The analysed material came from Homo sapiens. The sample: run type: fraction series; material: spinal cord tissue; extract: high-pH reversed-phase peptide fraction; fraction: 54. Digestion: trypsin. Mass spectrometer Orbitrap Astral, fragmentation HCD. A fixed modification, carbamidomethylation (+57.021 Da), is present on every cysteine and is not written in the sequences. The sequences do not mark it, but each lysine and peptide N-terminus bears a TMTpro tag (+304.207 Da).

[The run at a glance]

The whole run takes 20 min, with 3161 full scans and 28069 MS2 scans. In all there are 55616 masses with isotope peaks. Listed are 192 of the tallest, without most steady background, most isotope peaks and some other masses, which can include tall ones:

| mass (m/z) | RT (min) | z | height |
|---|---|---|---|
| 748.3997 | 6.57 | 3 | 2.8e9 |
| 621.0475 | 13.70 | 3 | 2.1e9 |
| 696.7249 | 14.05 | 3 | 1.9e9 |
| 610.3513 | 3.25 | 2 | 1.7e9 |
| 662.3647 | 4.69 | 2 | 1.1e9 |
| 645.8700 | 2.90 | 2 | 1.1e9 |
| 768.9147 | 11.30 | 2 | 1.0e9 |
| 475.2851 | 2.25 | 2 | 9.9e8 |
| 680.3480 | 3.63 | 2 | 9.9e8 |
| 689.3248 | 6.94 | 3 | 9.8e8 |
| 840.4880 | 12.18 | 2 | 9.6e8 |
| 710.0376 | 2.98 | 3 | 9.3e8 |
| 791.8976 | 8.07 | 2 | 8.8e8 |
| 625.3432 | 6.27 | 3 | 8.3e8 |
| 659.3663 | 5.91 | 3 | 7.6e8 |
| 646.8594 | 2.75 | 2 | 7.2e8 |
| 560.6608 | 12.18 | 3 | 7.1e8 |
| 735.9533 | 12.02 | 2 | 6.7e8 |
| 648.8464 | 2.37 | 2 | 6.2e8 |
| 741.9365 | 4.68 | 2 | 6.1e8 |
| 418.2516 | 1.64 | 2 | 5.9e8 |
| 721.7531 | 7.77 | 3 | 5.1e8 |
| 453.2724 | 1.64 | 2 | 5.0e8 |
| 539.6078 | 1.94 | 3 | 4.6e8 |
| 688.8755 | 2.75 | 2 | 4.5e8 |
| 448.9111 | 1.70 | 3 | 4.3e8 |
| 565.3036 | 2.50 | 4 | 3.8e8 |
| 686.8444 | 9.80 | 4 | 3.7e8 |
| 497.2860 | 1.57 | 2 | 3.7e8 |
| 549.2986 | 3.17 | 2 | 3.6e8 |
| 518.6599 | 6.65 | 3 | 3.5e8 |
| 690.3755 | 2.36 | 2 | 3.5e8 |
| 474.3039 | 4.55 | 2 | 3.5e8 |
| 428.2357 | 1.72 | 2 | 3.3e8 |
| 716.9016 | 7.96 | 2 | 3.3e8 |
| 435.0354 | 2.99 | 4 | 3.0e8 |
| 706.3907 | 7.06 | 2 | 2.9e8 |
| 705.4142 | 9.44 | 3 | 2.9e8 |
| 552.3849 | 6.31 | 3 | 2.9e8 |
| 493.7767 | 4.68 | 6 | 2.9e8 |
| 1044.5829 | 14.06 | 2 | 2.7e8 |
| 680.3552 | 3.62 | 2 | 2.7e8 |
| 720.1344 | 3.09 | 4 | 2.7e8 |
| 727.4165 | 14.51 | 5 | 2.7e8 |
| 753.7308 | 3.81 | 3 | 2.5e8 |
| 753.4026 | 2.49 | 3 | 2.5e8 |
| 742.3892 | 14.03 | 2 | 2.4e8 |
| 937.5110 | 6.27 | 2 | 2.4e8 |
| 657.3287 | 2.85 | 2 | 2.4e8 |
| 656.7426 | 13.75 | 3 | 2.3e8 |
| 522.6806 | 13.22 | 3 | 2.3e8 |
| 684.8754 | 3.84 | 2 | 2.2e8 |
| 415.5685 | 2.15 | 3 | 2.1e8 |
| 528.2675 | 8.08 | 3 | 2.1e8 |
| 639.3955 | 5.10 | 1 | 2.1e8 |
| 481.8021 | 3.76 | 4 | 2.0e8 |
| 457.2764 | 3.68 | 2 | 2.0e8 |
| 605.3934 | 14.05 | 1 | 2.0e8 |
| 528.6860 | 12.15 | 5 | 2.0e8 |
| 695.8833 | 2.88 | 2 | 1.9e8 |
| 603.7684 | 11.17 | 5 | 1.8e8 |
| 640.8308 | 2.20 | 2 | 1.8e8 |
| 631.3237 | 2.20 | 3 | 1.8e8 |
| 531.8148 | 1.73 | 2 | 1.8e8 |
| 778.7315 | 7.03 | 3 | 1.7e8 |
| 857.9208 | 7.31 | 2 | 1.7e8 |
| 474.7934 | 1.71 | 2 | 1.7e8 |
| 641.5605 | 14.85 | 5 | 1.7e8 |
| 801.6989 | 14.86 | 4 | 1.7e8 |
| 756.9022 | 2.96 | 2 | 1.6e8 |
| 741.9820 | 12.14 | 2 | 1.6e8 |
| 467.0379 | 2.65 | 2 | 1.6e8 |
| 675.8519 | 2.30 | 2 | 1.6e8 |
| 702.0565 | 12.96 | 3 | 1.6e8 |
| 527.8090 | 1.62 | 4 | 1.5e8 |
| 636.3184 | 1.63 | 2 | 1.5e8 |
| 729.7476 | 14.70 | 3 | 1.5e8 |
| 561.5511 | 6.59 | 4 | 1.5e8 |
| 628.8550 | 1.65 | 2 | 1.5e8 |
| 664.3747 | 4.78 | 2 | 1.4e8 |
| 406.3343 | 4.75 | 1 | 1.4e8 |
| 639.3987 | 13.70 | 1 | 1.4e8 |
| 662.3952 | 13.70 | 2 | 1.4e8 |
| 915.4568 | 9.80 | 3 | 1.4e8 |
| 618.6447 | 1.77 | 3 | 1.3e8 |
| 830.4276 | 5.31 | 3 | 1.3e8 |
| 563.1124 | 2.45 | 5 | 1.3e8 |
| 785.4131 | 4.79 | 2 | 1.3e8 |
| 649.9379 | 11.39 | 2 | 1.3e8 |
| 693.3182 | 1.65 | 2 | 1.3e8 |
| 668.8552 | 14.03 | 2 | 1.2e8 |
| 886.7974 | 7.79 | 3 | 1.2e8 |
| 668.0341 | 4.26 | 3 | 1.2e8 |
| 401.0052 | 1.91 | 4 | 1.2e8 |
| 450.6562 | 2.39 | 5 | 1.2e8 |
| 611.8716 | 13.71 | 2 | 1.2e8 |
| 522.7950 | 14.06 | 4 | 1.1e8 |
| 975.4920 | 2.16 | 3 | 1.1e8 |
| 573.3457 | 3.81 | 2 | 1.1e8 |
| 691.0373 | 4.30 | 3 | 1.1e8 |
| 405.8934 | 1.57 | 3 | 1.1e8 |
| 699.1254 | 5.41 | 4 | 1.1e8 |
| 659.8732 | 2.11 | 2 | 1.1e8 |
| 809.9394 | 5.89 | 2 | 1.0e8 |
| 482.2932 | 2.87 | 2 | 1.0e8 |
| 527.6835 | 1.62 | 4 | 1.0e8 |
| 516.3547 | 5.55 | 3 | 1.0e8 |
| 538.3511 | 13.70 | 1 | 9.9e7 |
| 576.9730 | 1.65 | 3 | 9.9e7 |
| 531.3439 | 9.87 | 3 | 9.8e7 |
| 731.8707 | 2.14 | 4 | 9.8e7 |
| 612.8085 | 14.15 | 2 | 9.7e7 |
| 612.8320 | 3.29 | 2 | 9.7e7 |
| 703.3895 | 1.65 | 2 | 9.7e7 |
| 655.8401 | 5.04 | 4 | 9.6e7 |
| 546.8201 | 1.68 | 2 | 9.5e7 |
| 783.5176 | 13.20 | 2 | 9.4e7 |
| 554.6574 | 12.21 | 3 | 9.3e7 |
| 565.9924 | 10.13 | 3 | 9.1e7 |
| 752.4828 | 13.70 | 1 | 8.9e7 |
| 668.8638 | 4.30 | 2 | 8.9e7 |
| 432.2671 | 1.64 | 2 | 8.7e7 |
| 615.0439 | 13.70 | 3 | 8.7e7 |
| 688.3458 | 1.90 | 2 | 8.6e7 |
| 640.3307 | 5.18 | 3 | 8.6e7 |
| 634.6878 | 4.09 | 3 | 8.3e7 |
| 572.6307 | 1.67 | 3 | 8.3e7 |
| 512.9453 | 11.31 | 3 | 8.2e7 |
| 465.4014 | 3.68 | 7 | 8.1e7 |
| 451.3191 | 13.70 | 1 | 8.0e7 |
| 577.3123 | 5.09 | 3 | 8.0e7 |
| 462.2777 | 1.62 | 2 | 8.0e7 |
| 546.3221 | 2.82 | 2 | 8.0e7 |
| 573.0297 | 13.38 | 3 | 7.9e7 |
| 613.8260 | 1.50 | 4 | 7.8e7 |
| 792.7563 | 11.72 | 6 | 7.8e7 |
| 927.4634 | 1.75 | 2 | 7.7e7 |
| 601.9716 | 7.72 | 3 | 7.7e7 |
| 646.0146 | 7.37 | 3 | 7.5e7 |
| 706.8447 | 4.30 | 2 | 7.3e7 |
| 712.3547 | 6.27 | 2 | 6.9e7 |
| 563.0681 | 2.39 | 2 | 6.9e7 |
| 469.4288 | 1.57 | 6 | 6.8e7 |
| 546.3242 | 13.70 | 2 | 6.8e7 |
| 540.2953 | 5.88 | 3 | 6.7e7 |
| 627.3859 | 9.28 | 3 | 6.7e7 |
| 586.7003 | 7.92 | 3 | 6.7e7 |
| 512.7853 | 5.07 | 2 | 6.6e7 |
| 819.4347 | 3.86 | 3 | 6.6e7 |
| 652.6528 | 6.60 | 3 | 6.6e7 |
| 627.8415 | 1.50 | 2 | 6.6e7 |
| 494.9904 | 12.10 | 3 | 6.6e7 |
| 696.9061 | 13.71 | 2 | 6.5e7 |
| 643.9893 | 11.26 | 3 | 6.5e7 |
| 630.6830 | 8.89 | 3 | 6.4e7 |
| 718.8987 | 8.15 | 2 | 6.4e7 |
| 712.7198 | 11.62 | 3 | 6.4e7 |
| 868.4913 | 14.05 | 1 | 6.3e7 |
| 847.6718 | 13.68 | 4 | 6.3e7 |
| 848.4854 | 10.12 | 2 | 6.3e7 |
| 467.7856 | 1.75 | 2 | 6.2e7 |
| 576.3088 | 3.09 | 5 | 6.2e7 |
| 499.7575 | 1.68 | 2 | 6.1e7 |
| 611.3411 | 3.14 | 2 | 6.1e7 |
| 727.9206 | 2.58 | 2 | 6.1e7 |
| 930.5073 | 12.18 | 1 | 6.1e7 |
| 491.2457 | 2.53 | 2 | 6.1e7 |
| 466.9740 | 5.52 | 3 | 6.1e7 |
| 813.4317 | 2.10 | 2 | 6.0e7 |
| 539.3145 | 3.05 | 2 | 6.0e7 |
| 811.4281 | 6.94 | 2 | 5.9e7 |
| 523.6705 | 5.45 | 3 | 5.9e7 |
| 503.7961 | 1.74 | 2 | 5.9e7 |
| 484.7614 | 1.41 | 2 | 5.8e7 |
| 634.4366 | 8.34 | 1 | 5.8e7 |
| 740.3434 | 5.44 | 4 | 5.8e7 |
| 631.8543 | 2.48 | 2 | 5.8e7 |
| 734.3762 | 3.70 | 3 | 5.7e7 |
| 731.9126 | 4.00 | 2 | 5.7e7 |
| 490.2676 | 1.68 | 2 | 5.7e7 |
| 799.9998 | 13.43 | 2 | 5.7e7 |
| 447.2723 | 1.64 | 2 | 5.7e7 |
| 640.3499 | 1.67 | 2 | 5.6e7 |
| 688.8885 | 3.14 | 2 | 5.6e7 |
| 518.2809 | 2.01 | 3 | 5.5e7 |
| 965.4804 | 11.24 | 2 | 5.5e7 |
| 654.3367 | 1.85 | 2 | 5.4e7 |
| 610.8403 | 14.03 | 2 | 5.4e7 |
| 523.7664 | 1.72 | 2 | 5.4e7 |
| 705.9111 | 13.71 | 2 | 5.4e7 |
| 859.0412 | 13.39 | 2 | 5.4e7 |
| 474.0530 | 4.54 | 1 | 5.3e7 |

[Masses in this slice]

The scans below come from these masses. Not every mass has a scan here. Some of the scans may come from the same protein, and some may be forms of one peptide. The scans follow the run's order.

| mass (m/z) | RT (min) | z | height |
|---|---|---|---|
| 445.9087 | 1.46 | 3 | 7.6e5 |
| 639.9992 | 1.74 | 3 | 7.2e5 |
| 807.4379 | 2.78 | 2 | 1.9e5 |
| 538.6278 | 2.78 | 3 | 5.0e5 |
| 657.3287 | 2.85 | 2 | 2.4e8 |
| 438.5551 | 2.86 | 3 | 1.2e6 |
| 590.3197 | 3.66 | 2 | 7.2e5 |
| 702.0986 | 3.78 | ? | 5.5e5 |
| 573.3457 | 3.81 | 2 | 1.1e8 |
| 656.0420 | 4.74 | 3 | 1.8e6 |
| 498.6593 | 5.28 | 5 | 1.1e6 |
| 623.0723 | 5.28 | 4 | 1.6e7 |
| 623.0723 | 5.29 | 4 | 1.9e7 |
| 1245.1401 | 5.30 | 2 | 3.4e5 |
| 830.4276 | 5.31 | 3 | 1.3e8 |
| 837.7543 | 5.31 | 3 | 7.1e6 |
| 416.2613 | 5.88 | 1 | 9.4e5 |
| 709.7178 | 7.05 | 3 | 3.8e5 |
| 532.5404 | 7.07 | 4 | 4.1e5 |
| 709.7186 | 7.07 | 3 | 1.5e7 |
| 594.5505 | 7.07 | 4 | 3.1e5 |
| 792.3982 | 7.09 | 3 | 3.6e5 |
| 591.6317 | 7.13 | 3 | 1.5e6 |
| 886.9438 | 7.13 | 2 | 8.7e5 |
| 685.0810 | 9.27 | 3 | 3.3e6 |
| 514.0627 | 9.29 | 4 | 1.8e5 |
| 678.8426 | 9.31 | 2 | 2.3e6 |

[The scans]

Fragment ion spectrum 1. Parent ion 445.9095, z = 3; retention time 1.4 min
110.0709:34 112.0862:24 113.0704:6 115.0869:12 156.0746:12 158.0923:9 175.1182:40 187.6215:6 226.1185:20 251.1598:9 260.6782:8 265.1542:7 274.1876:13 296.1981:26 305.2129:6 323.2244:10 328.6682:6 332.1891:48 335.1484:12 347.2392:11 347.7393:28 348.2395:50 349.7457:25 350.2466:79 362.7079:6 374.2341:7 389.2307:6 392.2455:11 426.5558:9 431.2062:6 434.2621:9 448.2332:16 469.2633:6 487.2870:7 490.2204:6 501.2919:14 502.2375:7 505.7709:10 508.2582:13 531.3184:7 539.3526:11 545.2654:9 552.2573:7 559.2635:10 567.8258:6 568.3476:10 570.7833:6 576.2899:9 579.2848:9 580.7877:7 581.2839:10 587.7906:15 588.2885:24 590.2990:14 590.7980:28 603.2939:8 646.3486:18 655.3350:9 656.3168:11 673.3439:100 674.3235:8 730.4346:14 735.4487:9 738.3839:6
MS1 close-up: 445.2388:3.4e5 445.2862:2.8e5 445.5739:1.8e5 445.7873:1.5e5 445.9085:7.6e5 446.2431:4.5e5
Interpreted peaks: y1 (175.1182), y2 (335.1484), y3 (448.2332), y4 (576.2899), y5 (673.3439), b1 (392.2455), b3^2+ (332.1891), b6^2+ (501.2919), y1-NH3 (158.0923), y3-NH3 (431.2062), y4-NH3 (559.2635), y5-NH3 (656.3168), b2-NH3 (531.3184), b3-NH3 (646.3486), imm. R-NH3 (112.0862), cleaved tag (305.2129)
Possible sequences:
* SRDPQLCR [near certain, 99%]
Source protein: Nuclear protein localization protein 4 homolog (NPLOC4, Q8TAT6)

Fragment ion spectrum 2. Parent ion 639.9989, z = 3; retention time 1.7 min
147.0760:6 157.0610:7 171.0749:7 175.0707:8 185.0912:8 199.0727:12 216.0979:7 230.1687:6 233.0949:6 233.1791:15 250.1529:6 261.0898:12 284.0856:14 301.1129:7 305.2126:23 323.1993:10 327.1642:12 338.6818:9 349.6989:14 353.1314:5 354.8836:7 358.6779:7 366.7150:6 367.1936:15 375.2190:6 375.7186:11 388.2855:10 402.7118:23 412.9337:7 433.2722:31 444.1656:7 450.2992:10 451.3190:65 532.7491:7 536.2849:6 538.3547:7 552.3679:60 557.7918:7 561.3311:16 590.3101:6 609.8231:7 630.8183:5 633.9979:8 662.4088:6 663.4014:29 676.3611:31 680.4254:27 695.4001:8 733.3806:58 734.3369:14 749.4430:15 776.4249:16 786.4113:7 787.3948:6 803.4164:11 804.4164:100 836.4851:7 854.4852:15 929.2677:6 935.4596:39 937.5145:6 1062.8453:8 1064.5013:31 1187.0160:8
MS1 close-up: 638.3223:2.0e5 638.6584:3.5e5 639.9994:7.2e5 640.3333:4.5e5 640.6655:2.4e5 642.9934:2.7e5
Interpreted peaks: y1 (451.3190), y2 (552.3679), y3 (680.4254), y5 (854.4852), y7^2+ (557.7918), b1 (433.2722), b2 (561.3311), b3 (676.3611), b4 (733.3806), b5 (804.4164), b6 (935.4596), b7 (1064.5013), y3-H2O (662.4088), y3-NH3 (663.4014), y4-H2O (749.4430), y4-NH3^2+ (375.7186), y5-H2O (836.4851), b5-H2O (786.4113), b5-NH3 (787.3948), a5 (776.4249), p-H2O^3+ (633.9979), int SS-CO (147.0760), int SS-H2O (157.0610), int SS (175.0707), int SQ (216.0979), int ME-CO (233.0949), int ME (261.0898), int QDG (301.1129), cleaved tag (305.2126)
Possible sequences:
* QQDGAMESSQTK [near certain, 99%]
Source protein: Plasma membrane calcium-transporting ATPase 3 (ATP2B3, Q16720)

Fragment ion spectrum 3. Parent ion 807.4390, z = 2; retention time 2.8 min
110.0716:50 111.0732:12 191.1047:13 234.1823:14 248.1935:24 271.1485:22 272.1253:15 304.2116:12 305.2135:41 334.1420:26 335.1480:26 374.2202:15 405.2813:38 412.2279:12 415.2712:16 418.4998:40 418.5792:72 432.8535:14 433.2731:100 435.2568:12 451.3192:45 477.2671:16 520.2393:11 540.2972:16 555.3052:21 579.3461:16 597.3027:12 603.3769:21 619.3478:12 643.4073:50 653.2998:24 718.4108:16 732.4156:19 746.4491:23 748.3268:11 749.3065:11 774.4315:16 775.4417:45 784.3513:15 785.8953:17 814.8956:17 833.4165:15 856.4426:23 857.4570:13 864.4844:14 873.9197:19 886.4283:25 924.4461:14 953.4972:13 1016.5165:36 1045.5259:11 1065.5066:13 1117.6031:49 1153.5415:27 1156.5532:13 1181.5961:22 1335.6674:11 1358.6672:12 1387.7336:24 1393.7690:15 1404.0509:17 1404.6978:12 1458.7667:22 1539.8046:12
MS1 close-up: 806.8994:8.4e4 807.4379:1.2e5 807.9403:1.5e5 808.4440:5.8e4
Interpreted peaks: y1 (451.3192), y4 (856.4426), y7 (1181.5961), b1 (433.2731), b3 (643.4073), b6 (1016.5165), y7-CH4SO (1117.6031), a1 (405.2813), p-CH4SO^2+ (775.4417), cleaved tag (305.2135)
Possible sequences:
* QPLDEEM[+15.9949]K [near certain, 98%]
Source protein: Sodium/potassium-transporting ATPase subunit alpha-3 (ATP1A3, P13637)

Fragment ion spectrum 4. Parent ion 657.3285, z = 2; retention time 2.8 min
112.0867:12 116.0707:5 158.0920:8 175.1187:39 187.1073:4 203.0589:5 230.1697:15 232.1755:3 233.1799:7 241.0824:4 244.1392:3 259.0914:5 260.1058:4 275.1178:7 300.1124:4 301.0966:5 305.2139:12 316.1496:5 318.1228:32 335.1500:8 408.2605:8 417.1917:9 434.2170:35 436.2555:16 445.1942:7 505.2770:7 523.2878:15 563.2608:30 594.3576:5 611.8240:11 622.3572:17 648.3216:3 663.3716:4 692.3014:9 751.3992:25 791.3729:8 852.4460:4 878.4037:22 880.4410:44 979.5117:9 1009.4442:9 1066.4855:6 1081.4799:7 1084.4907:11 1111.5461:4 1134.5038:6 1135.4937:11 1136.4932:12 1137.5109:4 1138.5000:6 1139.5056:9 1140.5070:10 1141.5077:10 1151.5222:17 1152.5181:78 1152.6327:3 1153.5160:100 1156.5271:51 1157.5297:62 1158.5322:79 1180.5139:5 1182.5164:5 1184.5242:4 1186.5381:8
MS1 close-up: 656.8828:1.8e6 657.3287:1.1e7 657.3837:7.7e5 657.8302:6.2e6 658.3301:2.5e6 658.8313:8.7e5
Interpreted peaks: y1 (175.1187), y2 (335.1500), y3 (434.2170), y4 (563.2608), y5 (692.3014), y6 (791.3729), y7 (878.4037), b1 (436.2555), b2 (523.2878), b3 (622.3572), b4 (751.3992), b5 (880.4410), b6 (979.5117), y1-NH3 (158.0920), y2-NH3 (318.1228), y3-NH3 (417.1917), b2-H2O (505.2770), a1 (408.2605), a3 (594.3576), a5 (852.4460), p-H2O^2+ (648.3216), int SVE (316.1496), int SVEE (445.1942), imm. R-NH3 (112.0867), cleaved tag (305.2139)
Possible sequences:
* MSVEEVCR [near certain, 99%]
Source protein: Sodium/potassium-transporting ATPase subunit alpha-3 (ATP1A3, P13637)

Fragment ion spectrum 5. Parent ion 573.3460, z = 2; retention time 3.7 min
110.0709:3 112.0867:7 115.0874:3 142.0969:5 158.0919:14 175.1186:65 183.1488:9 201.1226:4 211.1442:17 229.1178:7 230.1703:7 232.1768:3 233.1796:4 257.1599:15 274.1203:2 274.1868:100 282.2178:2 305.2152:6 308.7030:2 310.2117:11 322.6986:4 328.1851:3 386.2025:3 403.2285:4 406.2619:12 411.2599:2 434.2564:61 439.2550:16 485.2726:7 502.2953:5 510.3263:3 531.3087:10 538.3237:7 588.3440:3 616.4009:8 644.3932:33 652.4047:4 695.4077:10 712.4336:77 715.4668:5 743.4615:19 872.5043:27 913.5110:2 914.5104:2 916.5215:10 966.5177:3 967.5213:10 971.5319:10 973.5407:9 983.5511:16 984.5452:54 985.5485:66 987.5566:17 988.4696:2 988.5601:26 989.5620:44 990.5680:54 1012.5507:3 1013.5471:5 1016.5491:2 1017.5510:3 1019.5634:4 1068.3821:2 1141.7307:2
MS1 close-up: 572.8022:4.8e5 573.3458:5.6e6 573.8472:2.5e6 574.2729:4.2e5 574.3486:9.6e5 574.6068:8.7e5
Interpreted peaks: y1 (175.1186), y2 (274.1868), y3 (403.2285), y4 (502.2953), y6 (712.4336), b1 (434.2564), b2 (531.3087), b3 (644.3932), b4 (743.4615), b5 (872.5043), y1-NH3 (158.0919), y2-NH3 (257.1599), y3-NH3 (386.2025), y4-NH3 (485.2726), y6-NH3 (695.4077), a1 (406.2619), a3 (616.4009), a4 (715.4668), int PI-CO (183.1488), int VE-CO (201.1226), int PI (211.1442), int VE (229.1178), int PIV (310.2117), int VEV (328.1851), int PIVE (439.2550), int PIVEV (538.3237), imm. R-NH3 (112.0867), cleaved tag (305.2152)
Possible sequences:
* EPIVEVR [very likely, 85%]
Source protein: Neural cell adhesion molecule 1 (NCAM1, P13591)

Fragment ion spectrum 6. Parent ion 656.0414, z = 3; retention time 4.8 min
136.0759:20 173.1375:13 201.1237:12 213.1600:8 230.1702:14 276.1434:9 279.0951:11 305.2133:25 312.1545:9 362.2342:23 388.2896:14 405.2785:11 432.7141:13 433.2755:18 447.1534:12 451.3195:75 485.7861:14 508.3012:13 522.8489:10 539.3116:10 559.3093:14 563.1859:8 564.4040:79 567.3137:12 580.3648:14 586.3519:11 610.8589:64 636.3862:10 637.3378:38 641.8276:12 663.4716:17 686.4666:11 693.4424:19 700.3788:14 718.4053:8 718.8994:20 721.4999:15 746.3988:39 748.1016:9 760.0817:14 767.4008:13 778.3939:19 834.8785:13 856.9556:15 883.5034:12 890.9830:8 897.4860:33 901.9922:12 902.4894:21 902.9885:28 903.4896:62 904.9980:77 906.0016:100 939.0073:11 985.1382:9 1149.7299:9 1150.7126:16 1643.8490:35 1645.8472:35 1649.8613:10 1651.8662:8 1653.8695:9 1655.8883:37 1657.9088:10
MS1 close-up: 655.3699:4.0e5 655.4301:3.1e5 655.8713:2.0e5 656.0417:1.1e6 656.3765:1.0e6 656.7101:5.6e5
Interpreted peaks: y1 (451.3195), y2 (580.3648), y3 (693.4424), y7^2+ (610.8589), y9^2+ (718.8994), b1 (362.2342), b2 (433.2755), b5 (746.3988), b7^2+ (508.3012), b9^2+ (637.3378), a2 (405.2785), a5 (718.4053), cleaved tag (305.2133)
Possible sequences:
* GAPSEIREELEK [near certain, 99%]
Source protein: Divergent protein kinase domain 1A (DIPK1A, Q5T7M9)

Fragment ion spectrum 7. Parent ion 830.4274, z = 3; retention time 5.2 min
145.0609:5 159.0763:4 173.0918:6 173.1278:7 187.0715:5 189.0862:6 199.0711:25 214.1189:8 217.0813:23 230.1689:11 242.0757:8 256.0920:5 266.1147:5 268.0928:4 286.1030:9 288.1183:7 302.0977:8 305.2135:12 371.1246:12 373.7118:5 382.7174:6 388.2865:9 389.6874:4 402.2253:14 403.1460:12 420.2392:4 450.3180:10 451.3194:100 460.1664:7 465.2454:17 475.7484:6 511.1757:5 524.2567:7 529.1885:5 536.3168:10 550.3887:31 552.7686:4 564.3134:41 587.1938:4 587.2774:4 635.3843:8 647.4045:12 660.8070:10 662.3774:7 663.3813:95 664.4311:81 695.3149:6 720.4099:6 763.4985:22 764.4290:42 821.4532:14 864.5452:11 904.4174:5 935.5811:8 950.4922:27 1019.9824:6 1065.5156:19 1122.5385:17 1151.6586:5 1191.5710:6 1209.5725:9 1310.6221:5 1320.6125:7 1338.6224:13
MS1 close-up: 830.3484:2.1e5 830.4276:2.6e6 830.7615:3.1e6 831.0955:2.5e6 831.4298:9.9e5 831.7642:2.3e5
Interpreted peaks: y1 (451.3194), y2 (550.3887), y3 (664.4311), y4 (763.4985), y5 (864.5452), y6 (935.5811), y8 (1151.6586), b1 (465.2454), b2 (564.3134), b3 (663.3813), b4 (764.4290), b5 (821.4532), b6 (950.4922), b7 (1065.5156), b8 (1122.5385), b9 (1209.5725), b10 (1338.6224), y3-NH3 (647.4045), b9-H2O (1191.5710), b10-H2O (1320.6125), a2 (536.3168), a3 (635.3843), a10 (1310.6221), int GS (145.0609), int TG (159.0763), int AT (173.0918), int GE (187.0715), int SE-CO (189.0862), int SE-H2O (199.0711), int VN (214.1189), int SE (217.0813), int TGE (288.1183), int GED (302.0977), int TGED (403.1460), cleaved tag (305.2135)
Possible sequences:
* CVVTGEDGSESEATVNVK [near certain, 99%]
Source protein: Neural cell adhesion molecule 1 (NCAM1, P13591)

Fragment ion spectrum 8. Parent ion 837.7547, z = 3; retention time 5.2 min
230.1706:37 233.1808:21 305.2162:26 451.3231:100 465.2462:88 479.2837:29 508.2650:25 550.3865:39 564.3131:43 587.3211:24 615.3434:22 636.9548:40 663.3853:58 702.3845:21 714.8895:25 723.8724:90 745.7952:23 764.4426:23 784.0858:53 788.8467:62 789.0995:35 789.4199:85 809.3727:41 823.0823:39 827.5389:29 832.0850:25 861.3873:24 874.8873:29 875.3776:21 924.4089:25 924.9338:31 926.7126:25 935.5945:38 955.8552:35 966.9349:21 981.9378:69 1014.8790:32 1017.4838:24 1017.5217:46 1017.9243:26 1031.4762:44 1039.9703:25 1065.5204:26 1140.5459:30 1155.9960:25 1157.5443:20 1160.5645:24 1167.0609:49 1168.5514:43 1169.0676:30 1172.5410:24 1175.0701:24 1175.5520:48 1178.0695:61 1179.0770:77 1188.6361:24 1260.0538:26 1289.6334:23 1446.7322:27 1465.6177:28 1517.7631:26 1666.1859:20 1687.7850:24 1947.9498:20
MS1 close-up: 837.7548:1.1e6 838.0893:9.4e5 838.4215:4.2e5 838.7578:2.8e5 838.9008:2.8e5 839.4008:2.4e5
Compared with scan 7, this peptide measures about 21.98 Da heavier. The peaks in common include scan 7's b1, b2, b3, b4, b7, y1, y2 and y6.
Interpreted peaks: y1 (451.3231), y2 (550.3865), y6 (935.5945), y8^2+ (587.3211), y11 (1446.7322), y11^2+ (723.8724), y15^2+ (924.9338), y16 (1947.9498), b1 (465.2462), b2 (564.3131), b3 (663.3853), b4 (764.4426), b7 (1065.5204), p-NH3^3+ (832.0850), cleaved tag (305.2162)
Possible sequences:
* CVVTGEDGSESEATVNVK with a sodium ion in place of a proton (+21.982 Da) (unlocalised) [very likely, 90%]
Source protein: Neural cell adhesion molecule 1 (NCAM1, P13591)

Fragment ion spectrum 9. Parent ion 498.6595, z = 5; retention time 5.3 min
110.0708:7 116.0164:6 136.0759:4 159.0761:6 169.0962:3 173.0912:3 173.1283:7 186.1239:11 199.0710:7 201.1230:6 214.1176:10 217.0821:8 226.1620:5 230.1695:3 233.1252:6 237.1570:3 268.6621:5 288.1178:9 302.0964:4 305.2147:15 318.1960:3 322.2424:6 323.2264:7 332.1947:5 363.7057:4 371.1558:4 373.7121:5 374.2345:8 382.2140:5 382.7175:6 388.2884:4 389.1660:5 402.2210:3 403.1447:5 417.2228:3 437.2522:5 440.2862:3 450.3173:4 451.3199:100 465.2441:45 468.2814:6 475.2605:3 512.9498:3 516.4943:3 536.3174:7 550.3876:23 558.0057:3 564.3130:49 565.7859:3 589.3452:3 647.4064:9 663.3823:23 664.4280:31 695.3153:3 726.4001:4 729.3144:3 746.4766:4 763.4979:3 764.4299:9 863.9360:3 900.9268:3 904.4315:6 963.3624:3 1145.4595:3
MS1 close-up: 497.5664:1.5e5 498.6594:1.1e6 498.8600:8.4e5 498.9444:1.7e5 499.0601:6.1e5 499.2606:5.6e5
Same neutral mass as scan 7, at another charge and at about the same time. Shared peaks include that scan's b1, b2, b3, b4, y1, y2, y3 and y4.
Interpreted peaks: y1 (451.3199), y1^2+ (226.1620), y2 (550.3876), y3 (664.4280), y4 (763.4979), b1 (465.2441), b2 (564.3130), b3 (663.3823), b4 (764.4299), y3-NH3 (647.4064), y4-NH3 (746.4766), a1 (437.2522), a2 (536.3174), int TG (159.0761), int AT (173.0912), int VT-CO (173.1283), int VN-CO (186.1239), int SE-H2O (199.0710), int VT (201.1230), int VN (214.1176), int SE (217.0821), int TGE (288.1178), int GED (302.0964), int SEAT (389.1660), int TGED (403.1447), cleaved tag (305.2147)
Possible sequences:
* CVVTGEDGSESEATVNVK [very likely, 90%]
Source protein: Neural cell adhesion molecule 1 (NCAM1, P13591)

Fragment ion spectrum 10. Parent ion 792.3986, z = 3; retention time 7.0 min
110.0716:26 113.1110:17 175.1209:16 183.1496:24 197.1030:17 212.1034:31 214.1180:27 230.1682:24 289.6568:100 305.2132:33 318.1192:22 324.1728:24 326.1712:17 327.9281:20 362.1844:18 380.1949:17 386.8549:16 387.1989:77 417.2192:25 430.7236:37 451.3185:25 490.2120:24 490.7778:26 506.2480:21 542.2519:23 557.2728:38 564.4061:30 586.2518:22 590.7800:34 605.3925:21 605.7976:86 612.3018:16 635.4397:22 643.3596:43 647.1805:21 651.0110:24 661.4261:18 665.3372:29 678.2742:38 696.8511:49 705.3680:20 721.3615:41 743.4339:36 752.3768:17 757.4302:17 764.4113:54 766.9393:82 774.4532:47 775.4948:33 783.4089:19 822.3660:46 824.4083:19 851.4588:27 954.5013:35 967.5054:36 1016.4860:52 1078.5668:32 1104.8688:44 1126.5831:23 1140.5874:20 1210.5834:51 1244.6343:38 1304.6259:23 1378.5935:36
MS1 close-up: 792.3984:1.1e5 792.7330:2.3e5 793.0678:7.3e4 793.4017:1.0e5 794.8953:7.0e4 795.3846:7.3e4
Interpreted peaks: y1 (175.1209), y3 (387.1989), y8 (1016.4860), y9^2+ (557.2728), y10 (1210.5834), y10^2+ (605.7976), b4 (665.3372), b5 (752.3768), b6 (851.4588), b8 (1078.5668), y12-H2O^2+ (696.8511), b10-H2O (1244.6343), cleaved tag (305.2132)
Possible sequences:
* SEGSSVNLSPPLEQCVPDR [near certain, 99%]
Source protein: Prothrombin (F2, P00734)

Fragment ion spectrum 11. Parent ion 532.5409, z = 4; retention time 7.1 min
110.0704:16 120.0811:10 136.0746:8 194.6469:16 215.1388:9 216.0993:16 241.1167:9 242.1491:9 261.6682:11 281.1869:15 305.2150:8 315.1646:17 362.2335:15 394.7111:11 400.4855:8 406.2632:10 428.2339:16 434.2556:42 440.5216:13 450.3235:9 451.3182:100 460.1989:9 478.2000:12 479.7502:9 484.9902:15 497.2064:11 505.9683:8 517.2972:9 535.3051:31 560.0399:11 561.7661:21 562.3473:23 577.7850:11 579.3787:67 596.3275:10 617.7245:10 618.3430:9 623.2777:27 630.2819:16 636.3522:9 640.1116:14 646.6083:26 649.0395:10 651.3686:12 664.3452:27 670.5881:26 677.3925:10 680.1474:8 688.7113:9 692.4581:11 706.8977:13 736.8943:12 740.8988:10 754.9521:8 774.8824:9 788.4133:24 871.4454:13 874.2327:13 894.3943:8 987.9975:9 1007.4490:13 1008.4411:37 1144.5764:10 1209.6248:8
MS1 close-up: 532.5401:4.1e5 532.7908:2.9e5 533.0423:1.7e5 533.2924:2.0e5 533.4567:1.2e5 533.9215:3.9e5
Interpreted peaks: y1 (451.3182), y2 (579.3787), y3 (692.4581), b1 (434.2556), b2 (535.3051), b3 (664.3452), b6 (1008.4411), y2-NH3 (562.3473), y11-NH3^2+ (788.4133), b2-H2O (517.2972), a1 (406.2632), a3 (636.3522), int TNV (315.1646), cleaved tag (305.2150)
Possible sequences:
* ETENDDLTNVIQK [near certain, 99%]
Source protein: Importin-7 (IPO7, O95373)

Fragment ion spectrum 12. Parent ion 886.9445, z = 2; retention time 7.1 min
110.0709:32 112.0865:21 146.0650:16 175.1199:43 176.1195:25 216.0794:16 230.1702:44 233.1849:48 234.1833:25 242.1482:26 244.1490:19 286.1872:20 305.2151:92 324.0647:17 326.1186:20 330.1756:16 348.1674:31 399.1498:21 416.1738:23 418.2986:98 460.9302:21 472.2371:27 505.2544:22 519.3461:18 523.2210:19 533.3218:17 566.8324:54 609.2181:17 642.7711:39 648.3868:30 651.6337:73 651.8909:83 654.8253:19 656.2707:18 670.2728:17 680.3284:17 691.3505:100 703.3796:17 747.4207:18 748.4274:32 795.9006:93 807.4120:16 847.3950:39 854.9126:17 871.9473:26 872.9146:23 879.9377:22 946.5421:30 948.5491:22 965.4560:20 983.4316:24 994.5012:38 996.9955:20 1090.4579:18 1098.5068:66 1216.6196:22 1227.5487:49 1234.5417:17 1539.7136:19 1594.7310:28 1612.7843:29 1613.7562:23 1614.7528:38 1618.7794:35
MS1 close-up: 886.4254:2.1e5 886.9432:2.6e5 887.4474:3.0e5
Interpreted peaks: y1 (175.1199), y4 (505.2544), y6 (691.3505), b1 (418.2986), b4 (747.4207), a2 (519.3461), a3 (648.3868), imm. R-NH3 (112.0865), cleaved tag (305.2151)
Possible sequences:
* IEEAYGDVSGLCR [very likely, 90%]
Source protein: Plasma membrane calcium-transporting ATPase 3 (ATP2B3, Q16720)

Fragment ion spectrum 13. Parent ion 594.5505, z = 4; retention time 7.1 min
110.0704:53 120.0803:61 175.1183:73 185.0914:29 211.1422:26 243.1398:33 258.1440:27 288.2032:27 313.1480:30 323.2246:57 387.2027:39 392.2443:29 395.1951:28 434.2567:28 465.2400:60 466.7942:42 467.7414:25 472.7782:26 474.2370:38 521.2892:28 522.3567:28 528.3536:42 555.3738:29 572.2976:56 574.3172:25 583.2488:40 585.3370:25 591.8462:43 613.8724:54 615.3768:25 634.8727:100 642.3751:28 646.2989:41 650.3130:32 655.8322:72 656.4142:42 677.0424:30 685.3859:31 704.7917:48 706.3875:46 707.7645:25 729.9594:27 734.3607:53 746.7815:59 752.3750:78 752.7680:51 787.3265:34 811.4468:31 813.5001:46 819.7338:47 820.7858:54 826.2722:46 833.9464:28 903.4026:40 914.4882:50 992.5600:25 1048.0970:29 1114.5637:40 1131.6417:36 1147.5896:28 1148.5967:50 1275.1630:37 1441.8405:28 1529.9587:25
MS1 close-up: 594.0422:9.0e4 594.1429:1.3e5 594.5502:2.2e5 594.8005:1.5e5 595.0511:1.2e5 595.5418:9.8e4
Same neutral mass as scan 10, at another charge and at about the same time. The peaks in common include scan 10's b5, y1 and y3.
Interpreted peaks: y1 (175.1183), y3 (387.2027), y5 (646.2989), y7 (903.4026), b1 (392.2443), b2 (521.2892), b5 (752.3750), b5-H2O (734.3607), b9-H2O (1147.5896), b9-NH3 (1148.5967)
Possible sequences:
* SEGSSVNLSPPLEQCVPDR [very likely, 90%]
Source protein: Prothrombin (F2, P00734)

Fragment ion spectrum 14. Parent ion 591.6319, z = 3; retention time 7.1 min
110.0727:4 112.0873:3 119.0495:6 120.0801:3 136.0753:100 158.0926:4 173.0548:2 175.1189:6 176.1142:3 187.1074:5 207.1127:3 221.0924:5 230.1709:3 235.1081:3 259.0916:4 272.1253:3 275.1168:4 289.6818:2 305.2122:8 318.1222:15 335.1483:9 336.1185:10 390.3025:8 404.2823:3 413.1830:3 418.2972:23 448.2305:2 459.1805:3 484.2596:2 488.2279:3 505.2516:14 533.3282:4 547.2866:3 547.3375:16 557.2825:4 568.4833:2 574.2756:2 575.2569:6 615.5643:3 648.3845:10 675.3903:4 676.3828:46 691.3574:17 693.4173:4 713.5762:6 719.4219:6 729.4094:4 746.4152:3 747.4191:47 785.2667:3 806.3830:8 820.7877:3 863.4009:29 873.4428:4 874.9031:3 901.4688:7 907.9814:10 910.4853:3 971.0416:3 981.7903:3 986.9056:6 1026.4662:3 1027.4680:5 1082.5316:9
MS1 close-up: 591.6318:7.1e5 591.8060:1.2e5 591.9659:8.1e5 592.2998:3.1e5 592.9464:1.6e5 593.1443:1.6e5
The same neutral mass as scan 12, in a different charge state and at about the same time. The peaks in common include that scan's b1, b4, y1, y4 and y6.
Interpreted peaks: y1 (175.1189), y2 (335.1483), y3 (448.2305), y4 (505.2516), y6 (691.3574), y7 (806.3830), y8 (863.4009), y9 (1026.4662), b1 (418.2972), b2 (547.3375), b3 (676.3828), b4 (747.4191), b5 (910.4853), b7 (1082.5316), y1-NH3 (158.0926), y2-NH3 (318.1222), y4-NH3 (488.2279), y5-H2O (574.2756), y5-NH3 (575.2569), b4-H2O (729.4094), a1 (390.3025), a3 (648.3845), a4 (719.4219), int GD (173.0548), int VS (187.1074), int AY-CO (207.1127), int YG (221.0924), int AY (235.1081), int EE (259.0916), int GDV (272.1253), int YGD (336.1185), imm. R-NH3 (112.0873), imm. Y (136.0753), cleaved tag (305.2122)
Possible sequences:
* IEEAYGDVSGLCR [near certain, 99%]
Source protein: Plasma membrane calcium-transporting ATPase 3 (ATP2B3, Q16720)

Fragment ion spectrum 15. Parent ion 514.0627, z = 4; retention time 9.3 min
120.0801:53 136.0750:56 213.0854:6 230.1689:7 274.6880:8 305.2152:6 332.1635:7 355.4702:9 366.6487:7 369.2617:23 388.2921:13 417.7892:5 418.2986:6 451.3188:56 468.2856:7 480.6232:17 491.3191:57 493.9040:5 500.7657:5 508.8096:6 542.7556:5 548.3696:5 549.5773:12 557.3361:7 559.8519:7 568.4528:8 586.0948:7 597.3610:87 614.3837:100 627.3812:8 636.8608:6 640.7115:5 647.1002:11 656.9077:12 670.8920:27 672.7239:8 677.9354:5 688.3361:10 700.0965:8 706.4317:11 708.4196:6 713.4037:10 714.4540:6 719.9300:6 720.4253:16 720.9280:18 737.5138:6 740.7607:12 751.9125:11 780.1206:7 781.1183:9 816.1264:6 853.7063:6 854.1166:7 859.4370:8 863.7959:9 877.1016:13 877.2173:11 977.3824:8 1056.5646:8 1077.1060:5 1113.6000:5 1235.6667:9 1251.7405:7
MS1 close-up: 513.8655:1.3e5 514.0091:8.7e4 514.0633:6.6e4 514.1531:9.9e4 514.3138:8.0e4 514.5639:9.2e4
Interpreted peaks: y1 (451.3188), y2 (614.3837), b1 (737.5138), b1^2+ (369.2617), b2^2+ (417.7892), b3^2+ (491.3191), b5^2+ (597.3610), b6^2+ (670.8920), b7^2+ (720.4253), int PD (213.0854), imm. F (120.0801), imm. Y (136.0750), cleaved tag (305.2152), b7^2+ isotope (720.9280)
Possible sequences:
* KPFPDFVYK [near certain, 99%]
Source protein: Dihydropyrimidinase-related protein 2 (DPYSL2, Q16555)

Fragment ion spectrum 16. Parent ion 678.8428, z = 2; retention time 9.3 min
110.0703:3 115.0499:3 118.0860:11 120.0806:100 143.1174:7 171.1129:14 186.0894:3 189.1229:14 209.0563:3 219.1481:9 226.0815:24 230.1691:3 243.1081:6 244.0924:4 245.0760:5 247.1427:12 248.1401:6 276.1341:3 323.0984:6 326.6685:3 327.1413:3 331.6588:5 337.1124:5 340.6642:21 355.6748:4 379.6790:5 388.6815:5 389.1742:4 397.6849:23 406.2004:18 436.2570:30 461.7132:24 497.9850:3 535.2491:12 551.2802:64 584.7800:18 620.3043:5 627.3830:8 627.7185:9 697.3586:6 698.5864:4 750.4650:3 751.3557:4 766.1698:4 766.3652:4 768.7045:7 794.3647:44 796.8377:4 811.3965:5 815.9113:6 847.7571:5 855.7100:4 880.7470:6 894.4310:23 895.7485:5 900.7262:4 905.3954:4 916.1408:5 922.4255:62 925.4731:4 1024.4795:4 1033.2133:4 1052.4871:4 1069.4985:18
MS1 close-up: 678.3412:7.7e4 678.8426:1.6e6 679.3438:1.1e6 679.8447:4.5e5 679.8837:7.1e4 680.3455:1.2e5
Interpreted peaks: y1 (118.0860), y2 (189.1229), b1 (436.2570), b2 (551.2802), b4 (794.3647), b5 (922.4255), b6 (1069.4985), y2-H2O (171.1129), b5-NH3 (905.3954), a5 (894.4310), int FV-CO (219.1481), int EN-H2O (226.0815), int NQ (243.1081), int EN (244.0924), int DE (245.0760), int FV (247.1427), int QF-CO (248.1401), int QF (276.1341), imm. F (120.0806)
Possible sequences:
* MDENQFVAV [near certain, 99%]
Source protein: Dihydropyrimidinase-related protein 2 (DPYSL2, Q16555) (or a close relative)

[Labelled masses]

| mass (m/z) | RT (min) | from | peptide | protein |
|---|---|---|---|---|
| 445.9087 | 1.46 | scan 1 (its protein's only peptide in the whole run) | SRDPQLCR | NPLOC4 (rests on one peptide) |
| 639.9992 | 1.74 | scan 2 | QQDGAMESSQTK | ATP2B3 |
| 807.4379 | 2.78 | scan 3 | QPLDEEM[+15.9949]K | ATP1A3 |
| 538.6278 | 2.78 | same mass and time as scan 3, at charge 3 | QPLDEEM[+15.9949]K | ATP1A3 |
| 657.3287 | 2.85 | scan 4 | MSVEEVCR | ATP1A3 |
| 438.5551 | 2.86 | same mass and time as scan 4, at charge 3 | MSVEEVCR | ATP1A3 |
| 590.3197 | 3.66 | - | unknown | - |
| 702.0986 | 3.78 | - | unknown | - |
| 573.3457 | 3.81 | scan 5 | EPIVEVR | NCAM1 |
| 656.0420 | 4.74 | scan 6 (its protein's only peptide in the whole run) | GAPSEIREELEK | DIPK1A (rests on one peptide) |
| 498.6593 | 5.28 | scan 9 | CVVTGEDGSESEATVNVK | NCAM1 |
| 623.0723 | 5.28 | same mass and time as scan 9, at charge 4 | CVVTGEDGSESEATVNVK | NCAM1 |
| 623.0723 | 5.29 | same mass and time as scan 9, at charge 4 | CVVTGEDGSESEATVNVK | NCAM1 |
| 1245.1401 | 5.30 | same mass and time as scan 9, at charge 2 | CVVTGEDGSESEATVNVK | NCAM1 |
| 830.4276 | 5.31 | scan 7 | CVVTGEDGSESEATVNVK | NCAM1 |
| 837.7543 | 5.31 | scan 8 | CVVTGEDGSESEATVNVK plus a sodium ion in place of a proton (+21.982 Da), site not determined | NCAM1 |
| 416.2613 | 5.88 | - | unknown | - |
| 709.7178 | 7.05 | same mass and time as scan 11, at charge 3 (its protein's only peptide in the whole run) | ETENDDLTNVIQK | IPO7 (rests on one peptide) |
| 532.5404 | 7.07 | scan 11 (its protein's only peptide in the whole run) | ETENDDLTNVIQK | IPO7 (rests on one peptide) |
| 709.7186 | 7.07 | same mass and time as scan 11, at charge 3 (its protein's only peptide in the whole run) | ETENDDLTNVIQK | IPO7 (rests on one peptide) |
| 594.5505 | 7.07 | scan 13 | SEGSSVNLSPPLEQCVPDR | F2 |
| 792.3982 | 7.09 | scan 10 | SEGSSVNLSPPLEQCVPDR | F2 |
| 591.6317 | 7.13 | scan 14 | IEEAYGDVSGLCR | ATP2B3 |
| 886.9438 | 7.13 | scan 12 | IEEAYGDVSGLCR | ATP2B3 |
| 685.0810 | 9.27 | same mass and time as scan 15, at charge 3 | KPFPDFVYK | DPYSL2 |
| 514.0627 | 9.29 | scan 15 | KPFPDFVYK | DPYSL2 |
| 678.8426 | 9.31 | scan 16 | MDENQFVAV | DPYSL2 (or a close relative) |

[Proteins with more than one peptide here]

- Scans 2, 12 and 14: 2 peptides of Plasma membrane calcium-transporting ATPase 3 (ATP2B3, Q16720). These scans cover residues 49-61 and 308-319 of its 1220 residues.
- Scans 3 and 4: 2 peptides of Sodium/potassium-transporting ATPase subunit alpha-3 (ATP1A3, P13637). These scans cover residues 36-43 and 518-525 of its 1013 residues.
- Scans 5, 7, 8 and 9: 2 peptides of Neural cell adhesion molecule 1 (NCAM1, P13591). These scans cover residues 96-113 and 786-792 of its 858 residues.
- Scans 15 and 16: 2 peptides of Dihydropyrimidinase-related protein 2 (DPYSL2, Q16555). These scans cover residues 375-383 and 472-480 of its 572 residues. 1 of the peptides could also come from a close relative.